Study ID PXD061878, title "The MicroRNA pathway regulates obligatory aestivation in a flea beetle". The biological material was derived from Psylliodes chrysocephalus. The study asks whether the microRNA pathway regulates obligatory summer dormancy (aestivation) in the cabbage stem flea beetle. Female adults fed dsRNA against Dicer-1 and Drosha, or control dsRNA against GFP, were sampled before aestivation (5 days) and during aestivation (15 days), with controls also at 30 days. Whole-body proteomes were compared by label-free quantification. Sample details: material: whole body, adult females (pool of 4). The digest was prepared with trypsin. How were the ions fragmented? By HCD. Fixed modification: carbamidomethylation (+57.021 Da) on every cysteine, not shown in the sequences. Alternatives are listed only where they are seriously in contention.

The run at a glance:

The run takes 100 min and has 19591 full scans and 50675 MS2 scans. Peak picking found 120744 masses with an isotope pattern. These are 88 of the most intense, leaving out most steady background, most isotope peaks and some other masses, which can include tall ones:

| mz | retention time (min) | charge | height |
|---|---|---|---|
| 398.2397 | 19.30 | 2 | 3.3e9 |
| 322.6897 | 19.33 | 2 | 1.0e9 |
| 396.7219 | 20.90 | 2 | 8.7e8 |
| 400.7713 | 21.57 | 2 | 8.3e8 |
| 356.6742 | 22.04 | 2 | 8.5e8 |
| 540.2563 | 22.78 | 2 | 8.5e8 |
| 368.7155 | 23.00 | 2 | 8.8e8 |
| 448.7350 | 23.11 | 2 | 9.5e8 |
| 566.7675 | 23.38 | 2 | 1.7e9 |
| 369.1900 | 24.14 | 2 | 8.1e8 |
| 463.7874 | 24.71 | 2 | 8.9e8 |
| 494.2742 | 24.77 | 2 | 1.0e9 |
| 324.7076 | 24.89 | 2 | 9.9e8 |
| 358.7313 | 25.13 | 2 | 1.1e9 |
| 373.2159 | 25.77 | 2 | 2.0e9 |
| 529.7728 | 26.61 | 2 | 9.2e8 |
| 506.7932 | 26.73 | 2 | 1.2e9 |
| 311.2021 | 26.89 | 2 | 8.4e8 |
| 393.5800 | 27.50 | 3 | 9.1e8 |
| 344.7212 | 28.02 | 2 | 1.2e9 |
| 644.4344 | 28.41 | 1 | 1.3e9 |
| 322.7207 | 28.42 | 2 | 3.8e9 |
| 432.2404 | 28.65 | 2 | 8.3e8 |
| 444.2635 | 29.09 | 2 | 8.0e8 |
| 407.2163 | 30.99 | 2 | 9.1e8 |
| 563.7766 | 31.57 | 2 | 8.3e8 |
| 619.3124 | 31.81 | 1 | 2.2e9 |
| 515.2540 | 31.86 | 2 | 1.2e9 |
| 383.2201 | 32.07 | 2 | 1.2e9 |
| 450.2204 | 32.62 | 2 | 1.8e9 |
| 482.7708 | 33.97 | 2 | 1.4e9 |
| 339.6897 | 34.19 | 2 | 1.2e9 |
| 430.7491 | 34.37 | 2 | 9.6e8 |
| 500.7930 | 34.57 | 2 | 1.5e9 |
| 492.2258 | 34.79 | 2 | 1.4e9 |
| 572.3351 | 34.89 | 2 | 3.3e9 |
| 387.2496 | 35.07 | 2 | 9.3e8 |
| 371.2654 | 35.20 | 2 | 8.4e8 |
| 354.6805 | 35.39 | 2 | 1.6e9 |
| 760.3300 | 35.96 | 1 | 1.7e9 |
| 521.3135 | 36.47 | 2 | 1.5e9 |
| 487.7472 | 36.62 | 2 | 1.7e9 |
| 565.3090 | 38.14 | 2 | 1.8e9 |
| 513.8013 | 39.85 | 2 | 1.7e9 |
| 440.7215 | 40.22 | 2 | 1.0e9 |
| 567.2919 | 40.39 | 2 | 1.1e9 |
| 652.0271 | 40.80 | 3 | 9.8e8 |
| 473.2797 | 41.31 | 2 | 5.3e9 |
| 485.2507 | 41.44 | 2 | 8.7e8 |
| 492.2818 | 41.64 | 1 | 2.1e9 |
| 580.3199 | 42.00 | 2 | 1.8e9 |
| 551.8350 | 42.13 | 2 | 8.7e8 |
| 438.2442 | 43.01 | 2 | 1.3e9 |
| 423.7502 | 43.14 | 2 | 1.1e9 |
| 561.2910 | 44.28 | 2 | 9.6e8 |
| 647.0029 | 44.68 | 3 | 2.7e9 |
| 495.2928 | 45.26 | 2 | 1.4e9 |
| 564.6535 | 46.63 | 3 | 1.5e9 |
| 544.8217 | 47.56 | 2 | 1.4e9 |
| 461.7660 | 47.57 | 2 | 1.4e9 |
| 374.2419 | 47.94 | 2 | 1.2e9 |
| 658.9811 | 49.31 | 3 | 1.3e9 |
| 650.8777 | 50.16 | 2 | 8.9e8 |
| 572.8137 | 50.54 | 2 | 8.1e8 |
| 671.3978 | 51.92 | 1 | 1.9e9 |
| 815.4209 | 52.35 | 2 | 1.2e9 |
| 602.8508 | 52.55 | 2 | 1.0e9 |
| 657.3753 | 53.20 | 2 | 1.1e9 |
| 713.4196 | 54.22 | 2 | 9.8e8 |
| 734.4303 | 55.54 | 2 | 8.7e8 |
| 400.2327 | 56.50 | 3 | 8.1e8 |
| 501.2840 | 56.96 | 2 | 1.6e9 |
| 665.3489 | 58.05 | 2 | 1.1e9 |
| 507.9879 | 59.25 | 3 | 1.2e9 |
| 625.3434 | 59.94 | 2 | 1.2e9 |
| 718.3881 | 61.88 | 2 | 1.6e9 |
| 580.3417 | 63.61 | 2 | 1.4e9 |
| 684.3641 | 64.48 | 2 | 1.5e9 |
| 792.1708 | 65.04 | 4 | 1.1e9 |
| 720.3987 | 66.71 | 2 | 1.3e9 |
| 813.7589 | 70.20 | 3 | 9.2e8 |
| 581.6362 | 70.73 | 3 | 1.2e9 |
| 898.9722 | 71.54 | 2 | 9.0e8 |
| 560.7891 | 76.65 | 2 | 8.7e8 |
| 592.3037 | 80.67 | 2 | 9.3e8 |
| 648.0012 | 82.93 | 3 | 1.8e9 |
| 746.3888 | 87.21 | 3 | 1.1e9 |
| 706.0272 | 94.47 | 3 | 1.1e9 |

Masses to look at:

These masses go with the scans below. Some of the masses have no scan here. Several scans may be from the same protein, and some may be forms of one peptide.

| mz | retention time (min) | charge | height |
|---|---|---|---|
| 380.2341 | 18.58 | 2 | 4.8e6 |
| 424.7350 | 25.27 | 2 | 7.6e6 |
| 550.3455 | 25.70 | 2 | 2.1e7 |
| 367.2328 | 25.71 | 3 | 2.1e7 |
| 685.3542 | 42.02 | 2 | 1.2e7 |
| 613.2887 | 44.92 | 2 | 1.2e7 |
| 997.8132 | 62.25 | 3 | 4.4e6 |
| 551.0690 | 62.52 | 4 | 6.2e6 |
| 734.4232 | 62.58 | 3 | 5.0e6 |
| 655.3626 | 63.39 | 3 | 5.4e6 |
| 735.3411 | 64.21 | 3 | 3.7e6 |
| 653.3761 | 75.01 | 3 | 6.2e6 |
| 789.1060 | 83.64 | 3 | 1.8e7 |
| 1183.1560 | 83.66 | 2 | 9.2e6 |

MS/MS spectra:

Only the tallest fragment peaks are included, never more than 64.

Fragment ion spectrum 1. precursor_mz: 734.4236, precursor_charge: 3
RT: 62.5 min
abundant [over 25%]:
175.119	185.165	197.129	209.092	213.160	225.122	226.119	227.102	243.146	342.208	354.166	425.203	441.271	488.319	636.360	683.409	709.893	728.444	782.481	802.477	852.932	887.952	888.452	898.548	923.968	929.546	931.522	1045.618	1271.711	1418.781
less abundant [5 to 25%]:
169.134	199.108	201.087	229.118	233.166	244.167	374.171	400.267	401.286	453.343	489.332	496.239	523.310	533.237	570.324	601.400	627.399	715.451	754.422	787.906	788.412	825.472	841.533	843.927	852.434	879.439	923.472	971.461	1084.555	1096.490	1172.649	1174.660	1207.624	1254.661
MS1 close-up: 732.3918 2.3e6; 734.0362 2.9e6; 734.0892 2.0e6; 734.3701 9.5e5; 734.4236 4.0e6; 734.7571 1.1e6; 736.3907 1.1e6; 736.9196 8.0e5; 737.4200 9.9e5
Peptide: NKVDILVFPEFGLTNIRPK with an M+1 precursor [99%]
Identified fragments: 244.167 [y2] | 400.267 [y3] | 627.399 [y5] | 728.444 [y6] | 841.533 [y7] | 898.548 [y8] | 1045.618 [y9] | 523.310 [y9^2+] | 1174.660 [y10] | 1271.711 [y11] | 636.360 [y11^2+] | 1418.781 [y12] | 709.893 [y12^2+] | 243.146 [b2] | 570.324 [b5] | 683.409 [b6] | 782.481 [b7] | 929.546 [b8] | 226.119 [b2-NH3] | 185.165 [int LV-CO] | 199.108 [int PE-CO] | 209.092 [int PE-H2O] | 213.160 [int LV] | 227.102 [int PE] | 229.118 [int DI] | 374.171 [int FPE] | 441.271 [int VDIL]

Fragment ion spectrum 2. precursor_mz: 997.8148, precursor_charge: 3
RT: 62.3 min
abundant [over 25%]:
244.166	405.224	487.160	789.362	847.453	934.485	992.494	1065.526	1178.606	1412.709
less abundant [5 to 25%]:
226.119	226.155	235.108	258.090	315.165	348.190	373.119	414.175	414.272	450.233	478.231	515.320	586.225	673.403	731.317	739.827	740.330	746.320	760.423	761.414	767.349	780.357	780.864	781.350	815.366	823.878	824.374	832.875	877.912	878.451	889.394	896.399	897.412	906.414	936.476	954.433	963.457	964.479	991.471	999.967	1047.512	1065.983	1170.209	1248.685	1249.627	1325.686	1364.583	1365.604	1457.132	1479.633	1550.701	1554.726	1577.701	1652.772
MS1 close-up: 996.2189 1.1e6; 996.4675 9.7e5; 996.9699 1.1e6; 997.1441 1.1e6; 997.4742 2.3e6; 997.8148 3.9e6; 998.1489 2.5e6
Peptide: TFRPFTGANPCDNVSFIMSSSGTTGLPK with an M+2 precursor [99%]
Identified fragments: 244.166 [y2] | 414.272 [y4] | 515.320 [y5] | 760.423 [y8] | 847.453 [y9] | 934.485 [y10] | 1065.526 [y11] | 1178.606 [y12] | 1325.686 [y13] | 1412.709 [y14] | 963.457 [y27^3+] | 405.224 [b3] | 878.451 [b8] | 992.494 [b9] | 739.827 [b13^2+] | 789.362 [b14^2+] | 832.875 [b15^2+] | 906.414 [b16^2+] | 226.155 [y2-H2O] | 1047.512 [y11-H2O] | 731.317 [b13-NH3^2+] | 780.357 [b14-H2O^2+] | 823.878 [b15-H2O^2+] | 897.412 [b16-H2O^2+] | 954.433 [b17-NH3^2+] | 991.471 [prec-NH3^3+] | 235.108 [int SF] | 258.090 [int PC] | 348.190 [int SFI] | 373.119 [int PCD] | 487.160 [int NPCD] | 740.330 [b13^2+ 13C] | 780.864 [b14-H2O^2+ 13C] | 824.374 [b15-H2O^2+ 13C]

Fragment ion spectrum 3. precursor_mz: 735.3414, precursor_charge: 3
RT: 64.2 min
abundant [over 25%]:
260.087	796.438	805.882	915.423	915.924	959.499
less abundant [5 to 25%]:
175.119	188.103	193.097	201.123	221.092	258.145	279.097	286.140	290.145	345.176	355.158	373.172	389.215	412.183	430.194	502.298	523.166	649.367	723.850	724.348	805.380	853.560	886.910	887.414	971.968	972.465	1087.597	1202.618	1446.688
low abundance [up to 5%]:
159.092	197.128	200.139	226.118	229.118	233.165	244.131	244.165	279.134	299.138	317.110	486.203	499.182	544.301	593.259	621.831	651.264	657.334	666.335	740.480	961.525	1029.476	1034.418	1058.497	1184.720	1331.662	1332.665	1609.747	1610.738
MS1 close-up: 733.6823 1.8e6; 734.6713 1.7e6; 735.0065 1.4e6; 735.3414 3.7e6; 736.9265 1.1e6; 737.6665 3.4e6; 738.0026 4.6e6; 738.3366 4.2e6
Peptide: SGDLGYYDEDKYFFIVDR with an M+2 precursor [99%]
Identified fragments: 175.119 [y1] | 290.145 [y2] | 389.215 [y3] | 502.298 [y4] | 649.367 [y5] | 796.438 [y6] | 959.499 [y7] | 1087.597 [y8] | 544.301 [y8^2+] | 1202.618 [y9] | 1331.662 [y10] | 666.335 [y10^2+] | 1446.688 [y11] | 723.850 [y11^2+] | 1609.747 [y12] | 805.380 [y12^2+] | 886.910 [y13^2+] | 915.423 [y14^2+] | 971.968 [y15^2+] | 1029.476 [y16^2+] | 260.087 [b3] | 373.172 [b4] | 430.194 [b5] | 593.259 [b6] | 657.334 [y10-H2O^2+] | 355.158 [b4-H2O] | 412.183 [b5-H2O] | 345.176 [a4] | 193.097 [int GY-CO] | 201.123 [int DL-CO] | 221.092 [int GY] | 229.118 [int DL] | 244.131 [int DK] | 279.097 [int YD] | 286.140 [int GDL] | 499.182 [int GYYD] | 523.166 [int YDED] | 724.348 [y11^2+ 13C] | 805.882 [y12^2+ 13C] | 887.414 [y13^2+ 13C] | 915.924 [y14^2+ 13C] | 972.465 [y15^2+ 13C] | 1332.665 [y10 13C] | 1610.738 [y12 13C]

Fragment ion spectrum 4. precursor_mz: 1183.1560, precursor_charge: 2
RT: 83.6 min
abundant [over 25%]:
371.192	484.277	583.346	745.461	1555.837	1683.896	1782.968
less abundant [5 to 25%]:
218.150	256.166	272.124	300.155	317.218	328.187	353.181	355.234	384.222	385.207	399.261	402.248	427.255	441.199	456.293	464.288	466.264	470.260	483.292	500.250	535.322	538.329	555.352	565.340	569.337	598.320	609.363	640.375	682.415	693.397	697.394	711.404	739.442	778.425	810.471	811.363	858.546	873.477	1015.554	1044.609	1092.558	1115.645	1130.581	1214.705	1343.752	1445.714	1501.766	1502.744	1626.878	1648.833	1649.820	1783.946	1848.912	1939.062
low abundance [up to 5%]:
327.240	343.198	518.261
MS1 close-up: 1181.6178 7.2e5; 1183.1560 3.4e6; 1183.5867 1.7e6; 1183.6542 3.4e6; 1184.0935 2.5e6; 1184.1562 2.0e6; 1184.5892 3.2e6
Peptide: VLDVGVVGAPDEVAGELPLAFVAK [99%]
Identified fragments: 218.150 [y2] | 317.218 [y3] | 464.288 [y4] | 535.322 [y5] | 745.461 [y7] | 858.546 [y8] | 1044.609 [y10] | 1115.645 [y11] | 1214.705 [y12] | 1343.752 [y13] | 1555.837 [y15] | 778.425 [y15^2+] | 1626.878 [y16] | 1683.896 [y17] | 1782.968 [y18] | 1939.062 [y20] | 328.187 [b3] | 427.255 [b4] | 484.277 [b5] | 583.346 [b6] | 682.415 [b7] | 739.442 [b8] | 810.471 [b9] | 466.264 [b5-H2O] | 565.340 [b6-H2O] | 399.261 [a4] | 555.352 [a6] | 256.166 [int VGV] | 272.124 [int DVG] | 300.155 [int EVA] | 355.234 [int VGVV] | 371.192 [int DVGV] | 385.207 [int LDVG] | 441.199 [int PDEV]

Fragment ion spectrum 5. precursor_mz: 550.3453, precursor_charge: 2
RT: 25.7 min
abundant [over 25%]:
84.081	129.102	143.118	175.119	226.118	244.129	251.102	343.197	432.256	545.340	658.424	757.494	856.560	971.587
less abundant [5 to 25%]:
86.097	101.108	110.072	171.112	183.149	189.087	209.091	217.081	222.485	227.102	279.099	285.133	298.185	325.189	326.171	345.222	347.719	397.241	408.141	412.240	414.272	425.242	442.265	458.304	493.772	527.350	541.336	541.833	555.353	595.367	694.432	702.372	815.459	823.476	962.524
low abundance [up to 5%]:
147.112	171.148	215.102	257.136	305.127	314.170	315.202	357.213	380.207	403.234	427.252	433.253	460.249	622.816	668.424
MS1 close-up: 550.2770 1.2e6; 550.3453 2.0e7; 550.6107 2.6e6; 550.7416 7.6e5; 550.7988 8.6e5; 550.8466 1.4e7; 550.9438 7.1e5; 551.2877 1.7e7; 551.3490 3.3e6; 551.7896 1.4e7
Peptide: KDVVIISAVR [99%]
Identified fragments: 175.119 [y1] | 345.222 [y3] | 432.256 [y4] | 545.340 [y5] | 658.424 [y6] | 757.494 [y7] | 856.560 [y8] | 971.587 [y9] | 244.129 [b2] | 343.197 [b3] | 442.265 [b4] | 555.353 [b5] | 226.118 [b2-H2O] | 227.102 [b2-NH3] | 325.189 [b3-H2O] | 326.171 [b3-NH3] | 425.242 [b4-NH3] | 101.108 [a1] | 315.202 [a3] | 414.272 [a4] | 541.336 [prec-H2O^2+] | 541.833 [prec-NH3^2+] | 143.118 [int AV-CO] | 171.112 [int AV] | 215.102 [int DV] | 314.170 [int DVV] | 427.252 [int DVVI] | 84.081 [K-NH3 immonium] | 86.097 [L/I immonium]
Apparently also in the isolation window: DYEVHIVAR [z=2] - 279.099 [b2] | 408.141 [b3] | 595.367 [y5] | 694.432 [y6] | 823.476 [y7]

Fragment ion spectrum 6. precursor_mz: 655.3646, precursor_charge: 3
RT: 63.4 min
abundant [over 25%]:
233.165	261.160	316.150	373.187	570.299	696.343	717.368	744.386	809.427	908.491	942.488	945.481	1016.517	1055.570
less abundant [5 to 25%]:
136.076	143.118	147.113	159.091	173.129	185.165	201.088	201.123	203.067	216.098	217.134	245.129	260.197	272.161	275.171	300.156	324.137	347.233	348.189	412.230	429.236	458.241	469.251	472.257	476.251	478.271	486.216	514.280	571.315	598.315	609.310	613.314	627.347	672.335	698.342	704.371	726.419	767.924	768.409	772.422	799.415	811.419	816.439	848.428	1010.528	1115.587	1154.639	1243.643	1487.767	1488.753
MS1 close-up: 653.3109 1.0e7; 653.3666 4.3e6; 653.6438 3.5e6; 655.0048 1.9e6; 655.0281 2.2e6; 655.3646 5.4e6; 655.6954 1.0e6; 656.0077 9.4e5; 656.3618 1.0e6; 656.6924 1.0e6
Peptide: SDLLKPGSSGLVISMMSIK with an M+1 precursor [90%]
Identified fragments: 147.113 [y1] | 260.197 [y2] | 347.233 [y3] | 478.271 [y4] | 609.310 [y5] | 696.343 [y6] | 809.427 [y7] | 908.491 [y8] | 767.924 [y15^2+] | 203.067 [b2] | 316.150 [b3] | 429.236 [b4] | 942.488 [b10] | 1055.570 [b11] | 1154.639 [b12]

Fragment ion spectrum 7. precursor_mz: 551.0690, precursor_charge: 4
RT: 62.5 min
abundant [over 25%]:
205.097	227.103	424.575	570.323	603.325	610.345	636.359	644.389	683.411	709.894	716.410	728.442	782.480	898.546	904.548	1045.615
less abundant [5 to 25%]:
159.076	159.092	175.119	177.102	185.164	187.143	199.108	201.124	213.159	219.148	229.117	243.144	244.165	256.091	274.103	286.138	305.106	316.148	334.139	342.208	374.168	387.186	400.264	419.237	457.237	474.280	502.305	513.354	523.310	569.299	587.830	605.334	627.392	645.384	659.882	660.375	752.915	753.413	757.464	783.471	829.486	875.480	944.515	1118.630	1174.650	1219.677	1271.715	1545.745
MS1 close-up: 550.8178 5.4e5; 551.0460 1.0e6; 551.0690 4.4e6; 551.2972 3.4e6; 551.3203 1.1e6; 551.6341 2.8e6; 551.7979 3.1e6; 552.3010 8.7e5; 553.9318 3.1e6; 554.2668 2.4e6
Peptide: NKVDILVFPEFGLTNIRPK with an M+1 precursor [99%]
Identified fragments: 244.165 [y2] | 400.264 [y3] | 513.354 [y4] | 627.392 [y5] | 728.442 [y6] | 898.546 [y8] | 1045.615 [y9] | 523.310 [y9^2+] | 1174.650 [y10] | 587.830 [y10^2+] | 1271.715 [y11] | 636.359 [y11^2+] | 424.575 [y11^3+] | 709.894 [y12^2+] | 243.144 [b2] | 342.208 [b3] | 457.237 [b4] | 570.323 [b5] | 683.411 [b6] | 782.480 [b7] | 334.139 [int EFG] | 374.168 [int FPE]

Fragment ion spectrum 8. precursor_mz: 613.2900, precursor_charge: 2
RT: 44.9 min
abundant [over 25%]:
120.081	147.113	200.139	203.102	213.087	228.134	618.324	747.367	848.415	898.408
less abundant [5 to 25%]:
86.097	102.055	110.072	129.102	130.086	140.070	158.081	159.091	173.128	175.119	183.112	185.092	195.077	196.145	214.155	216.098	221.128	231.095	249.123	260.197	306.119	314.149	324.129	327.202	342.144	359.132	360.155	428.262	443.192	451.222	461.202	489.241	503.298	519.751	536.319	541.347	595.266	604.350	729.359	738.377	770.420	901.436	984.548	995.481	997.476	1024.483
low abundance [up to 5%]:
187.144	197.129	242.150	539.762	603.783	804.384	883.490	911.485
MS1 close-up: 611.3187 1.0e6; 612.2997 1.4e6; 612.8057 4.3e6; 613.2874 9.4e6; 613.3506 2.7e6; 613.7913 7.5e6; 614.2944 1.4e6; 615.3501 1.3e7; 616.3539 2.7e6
Peptide: ETFTEDGWLK [99%]
Identified fragments: 147.113 [y1] | 260.197 [y2] | 503.298 [y4] | 618.324 [y5] | 747.367 [y6] | 848.415 [y7] | 995.481 [y8] | 231.095 [b2] | 129.102 [y1-H2O] | 130.086 [y1-NH3] | 428.262 [y3-H2O] | 729.359 [y6-H2O] | 489.241 [y8-H2O^2+] | 539.762 [y9-H2O^2+] | 213.087 [b2-H2O] | 360.155 [b3-H2O] | 461.202 [b4-H2O] | 102.055 [a1] | 203.102 [a2] | 221.128 [int TF-CO] | 249.123 [int TF] | 359.132 [int DGW] | 86.097 [L/I immonium] | 120.081 [F immonium] | 159.091 [W immonium]
Apparently also in the isolation window: NLVCSDLFTR [z=2] - 175.119 [y1] | 228.134 [b2] | 327.202 [b3] | 536.319 [y4] | 738.377 [y6] | 898.408 [y7] | 997.476 [y8]

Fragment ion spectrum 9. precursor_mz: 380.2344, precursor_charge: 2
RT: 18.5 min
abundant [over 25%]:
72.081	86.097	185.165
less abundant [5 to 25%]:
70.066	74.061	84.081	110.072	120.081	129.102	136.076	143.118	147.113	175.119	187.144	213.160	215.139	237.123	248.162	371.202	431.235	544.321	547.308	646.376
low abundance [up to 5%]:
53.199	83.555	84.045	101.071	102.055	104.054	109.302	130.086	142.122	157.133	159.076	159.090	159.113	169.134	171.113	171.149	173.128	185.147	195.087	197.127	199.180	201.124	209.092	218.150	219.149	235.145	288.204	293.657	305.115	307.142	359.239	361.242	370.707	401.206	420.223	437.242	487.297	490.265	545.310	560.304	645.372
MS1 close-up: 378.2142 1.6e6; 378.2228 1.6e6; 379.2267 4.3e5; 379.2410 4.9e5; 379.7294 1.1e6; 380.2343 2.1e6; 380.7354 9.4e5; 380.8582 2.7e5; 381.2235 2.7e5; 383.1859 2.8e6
Peptide: LVGEITK [55%]
Identified fragments: 147.113 [y1] | 248.162 [y2] | 361.242 [y3] | 547.308 [y5] | 646.376 [y6] | 213.160 [b2] | 129.102 [y1-H2O] | 130.086 [y1-NH3] | 185.165 [a2] | 187.144 [int IT-CO] | 197.127 [int IT-H2O] | 215.139 [int IT] | 72.081 [V immonium] | 74.061 [T immonium] | 84.045 [E-H2O immonium] | 84.081 [K-NH3 immonium] | 86.097 [L/I immonium] | 102.055 [E immonium]

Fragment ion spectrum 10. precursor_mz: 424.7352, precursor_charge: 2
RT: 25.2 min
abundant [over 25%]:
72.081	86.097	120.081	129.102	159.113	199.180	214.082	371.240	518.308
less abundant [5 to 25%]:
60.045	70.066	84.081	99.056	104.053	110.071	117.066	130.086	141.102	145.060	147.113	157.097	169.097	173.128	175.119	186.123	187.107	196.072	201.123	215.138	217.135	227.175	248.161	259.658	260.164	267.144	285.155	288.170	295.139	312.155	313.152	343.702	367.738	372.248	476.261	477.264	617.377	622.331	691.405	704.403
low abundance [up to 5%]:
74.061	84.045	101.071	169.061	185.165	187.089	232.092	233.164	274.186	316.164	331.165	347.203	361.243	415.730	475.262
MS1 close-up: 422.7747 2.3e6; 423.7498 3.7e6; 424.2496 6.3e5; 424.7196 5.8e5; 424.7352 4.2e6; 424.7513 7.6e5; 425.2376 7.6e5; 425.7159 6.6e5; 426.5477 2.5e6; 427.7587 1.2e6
Peptide: GSSVFPVR [99%]
Identified fragments: 175.119 [y1] | 274.186 [y2] | 371.240 [y3] | 518.308 [y4] | 259.658 [y4^2+] | 617.377 [y5] | 704.403 [y6] | 145.060 [b2] | 232.092 [b3] | 331.165 [b4] | 343.702 [y6-H2O^2+] | 214.082 [b3-H2O] | 313.152 [b4-H2O] | 117.066 [a2] | 415.730 [prec-H2O^2+] | 60.045 [S immonium] | 70.066 [P immonium] | 72.081 [V immonium] | 120.081 [F immonium]

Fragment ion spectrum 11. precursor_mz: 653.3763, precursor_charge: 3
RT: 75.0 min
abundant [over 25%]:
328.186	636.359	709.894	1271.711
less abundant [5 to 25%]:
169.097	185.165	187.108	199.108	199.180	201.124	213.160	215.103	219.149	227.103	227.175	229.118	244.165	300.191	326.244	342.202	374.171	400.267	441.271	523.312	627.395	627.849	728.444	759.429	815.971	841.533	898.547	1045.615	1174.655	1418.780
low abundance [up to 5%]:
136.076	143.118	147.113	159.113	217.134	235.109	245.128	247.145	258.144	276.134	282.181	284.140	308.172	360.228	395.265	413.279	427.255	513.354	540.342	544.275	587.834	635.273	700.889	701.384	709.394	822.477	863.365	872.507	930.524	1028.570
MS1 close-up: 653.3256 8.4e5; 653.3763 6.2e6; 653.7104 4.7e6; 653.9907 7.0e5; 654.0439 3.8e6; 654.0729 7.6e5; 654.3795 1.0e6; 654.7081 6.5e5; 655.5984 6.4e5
Peptide: VDILVFPEFGLTNIRPK [99%]
Identified fragments: 147.113 [y1] | 244.165 [y2] | 400.267 [y3] | 513.354 [y4] | 627.395 [y5] | 728.444 [y6] | 841.533 [y7] | 898.547 [y8] | 1045.615 [y9] | 523.312 [y9^2+] | 1174.655 [y10] | 587.834 [y10^2+] | 1271.711 [y11] | 636.359 [y11^2+] | 1418.780 [y12] | 709.894 [y12^2+] | 759.429 [y13^2+] | 815.971 [y14^2+] | 872.507 [y15^2+] | 215.103 [b2] | 328.186 [b3] | 441.271 [b4] | 540.342 [b5] | 627.849 [y11-NH3^2+] | 700.889 [y12-H2O^2+] | 701.384 [y12-NH3^2+] | 187.108 [a2] | 300.191 [a3] | 413.279 [a4] | 185.165 [int LV-CO] | 199.108 [int PE-CO] | 199.180 [int IL-CO] | 201.124 [int DI-CO] | 213.160 [int LV] | 217.134 [int FP-CO] | 219.149 [int VF-CO] | 227.103 [int PE] | 227.175 [int IL] | 229.118 [int DI] | 245.128 [int FP] | 247.145 [int VF] | 326.244 [int ILV] | 342.202 [int DIL] | 360.228 [int LVF] | 374.171 [int FPE] | 544.275 [int PEFGL]

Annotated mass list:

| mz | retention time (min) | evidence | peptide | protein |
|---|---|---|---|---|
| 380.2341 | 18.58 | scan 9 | LVGEITK (uncertain) | CN hydrolase domain-containing protein (A0A9P0D7Q9), if the peptide is right |
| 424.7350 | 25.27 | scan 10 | GSSVFPVR | CN hydrolase domain-containing protein (A0A9P0D7Q9) |
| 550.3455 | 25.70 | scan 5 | KDVVIISAVR | acetyl-CoA C-acetyltransferase (A0A9P0CYT3) |
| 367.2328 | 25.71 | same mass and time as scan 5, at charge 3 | KDVVIISAVR | acetyl-CoA C-acetyltransferase (A0A9P0CYT3) |
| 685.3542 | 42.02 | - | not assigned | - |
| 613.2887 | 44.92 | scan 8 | ETFTEDGWLK | Firefly luciferase (A0A9P0CQJ3) |
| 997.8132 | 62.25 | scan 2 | TFRPFTGANPCDNVSFIMSSSGTTGLPK with an M+2 precursor | Firefly luciferase (A0A9P0CQJ3) |
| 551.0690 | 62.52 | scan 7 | NKVDILVFPEFGLTNIRPK with an M+1 precursor | CN hydrolase domain-containing protein (A0A9P0D7Q9) |
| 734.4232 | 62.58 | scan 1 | NKVDILVFPEFGLTNIRPK with an M+1 precursor | CN hydrolase domain-containing protein (A0A9P0D7Q9) |
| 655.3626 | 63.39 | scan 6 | SDLLKPGSSGLVISMMSIK with an M+1 precursor | Firefly luciferase (A0A9P0CQJ3) |
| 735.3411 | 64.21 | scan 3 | SGDLGYYDEDKYFFIVDR with an M+2 precursor | Firefly luciferase (A0A9P0CQJ3) |
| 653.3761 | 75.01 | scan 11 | VDILVFPEFGLTNIRPK | CN hydrolase domain-containing protein (A0A9P0D7Q9) |
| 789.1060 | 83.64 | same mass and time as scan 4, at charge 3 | VLDVGVVGAPDEVAGELPLAFVAK | Firefly luciferase (A0A9P0CQJ3) |
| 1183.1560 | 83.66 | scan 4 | VLDVGVVGAPDEVAGELPLAFVAK | Firefly luciferase (A0A9P0CQJ3) |

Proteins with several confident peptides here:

- Scans 1, 7, 10 and 11: 3 peptides of CN hydrolase domain-containing protein (PSYICH_LOCUS14671, A0A9P0D7Q9). These scans cover residues 59-77 and 292-299 of its 514 residues. Scan 9 may belong here too.
- Scans 2, 3, 4, 6 and 8: 5 peptides of Firefly luciferase (PSYICH_LOCUS4076, A0A9P0CQJ3). These scans cover residues 181-208, 357-375, 413-440 and 467-490 of its 553 residues.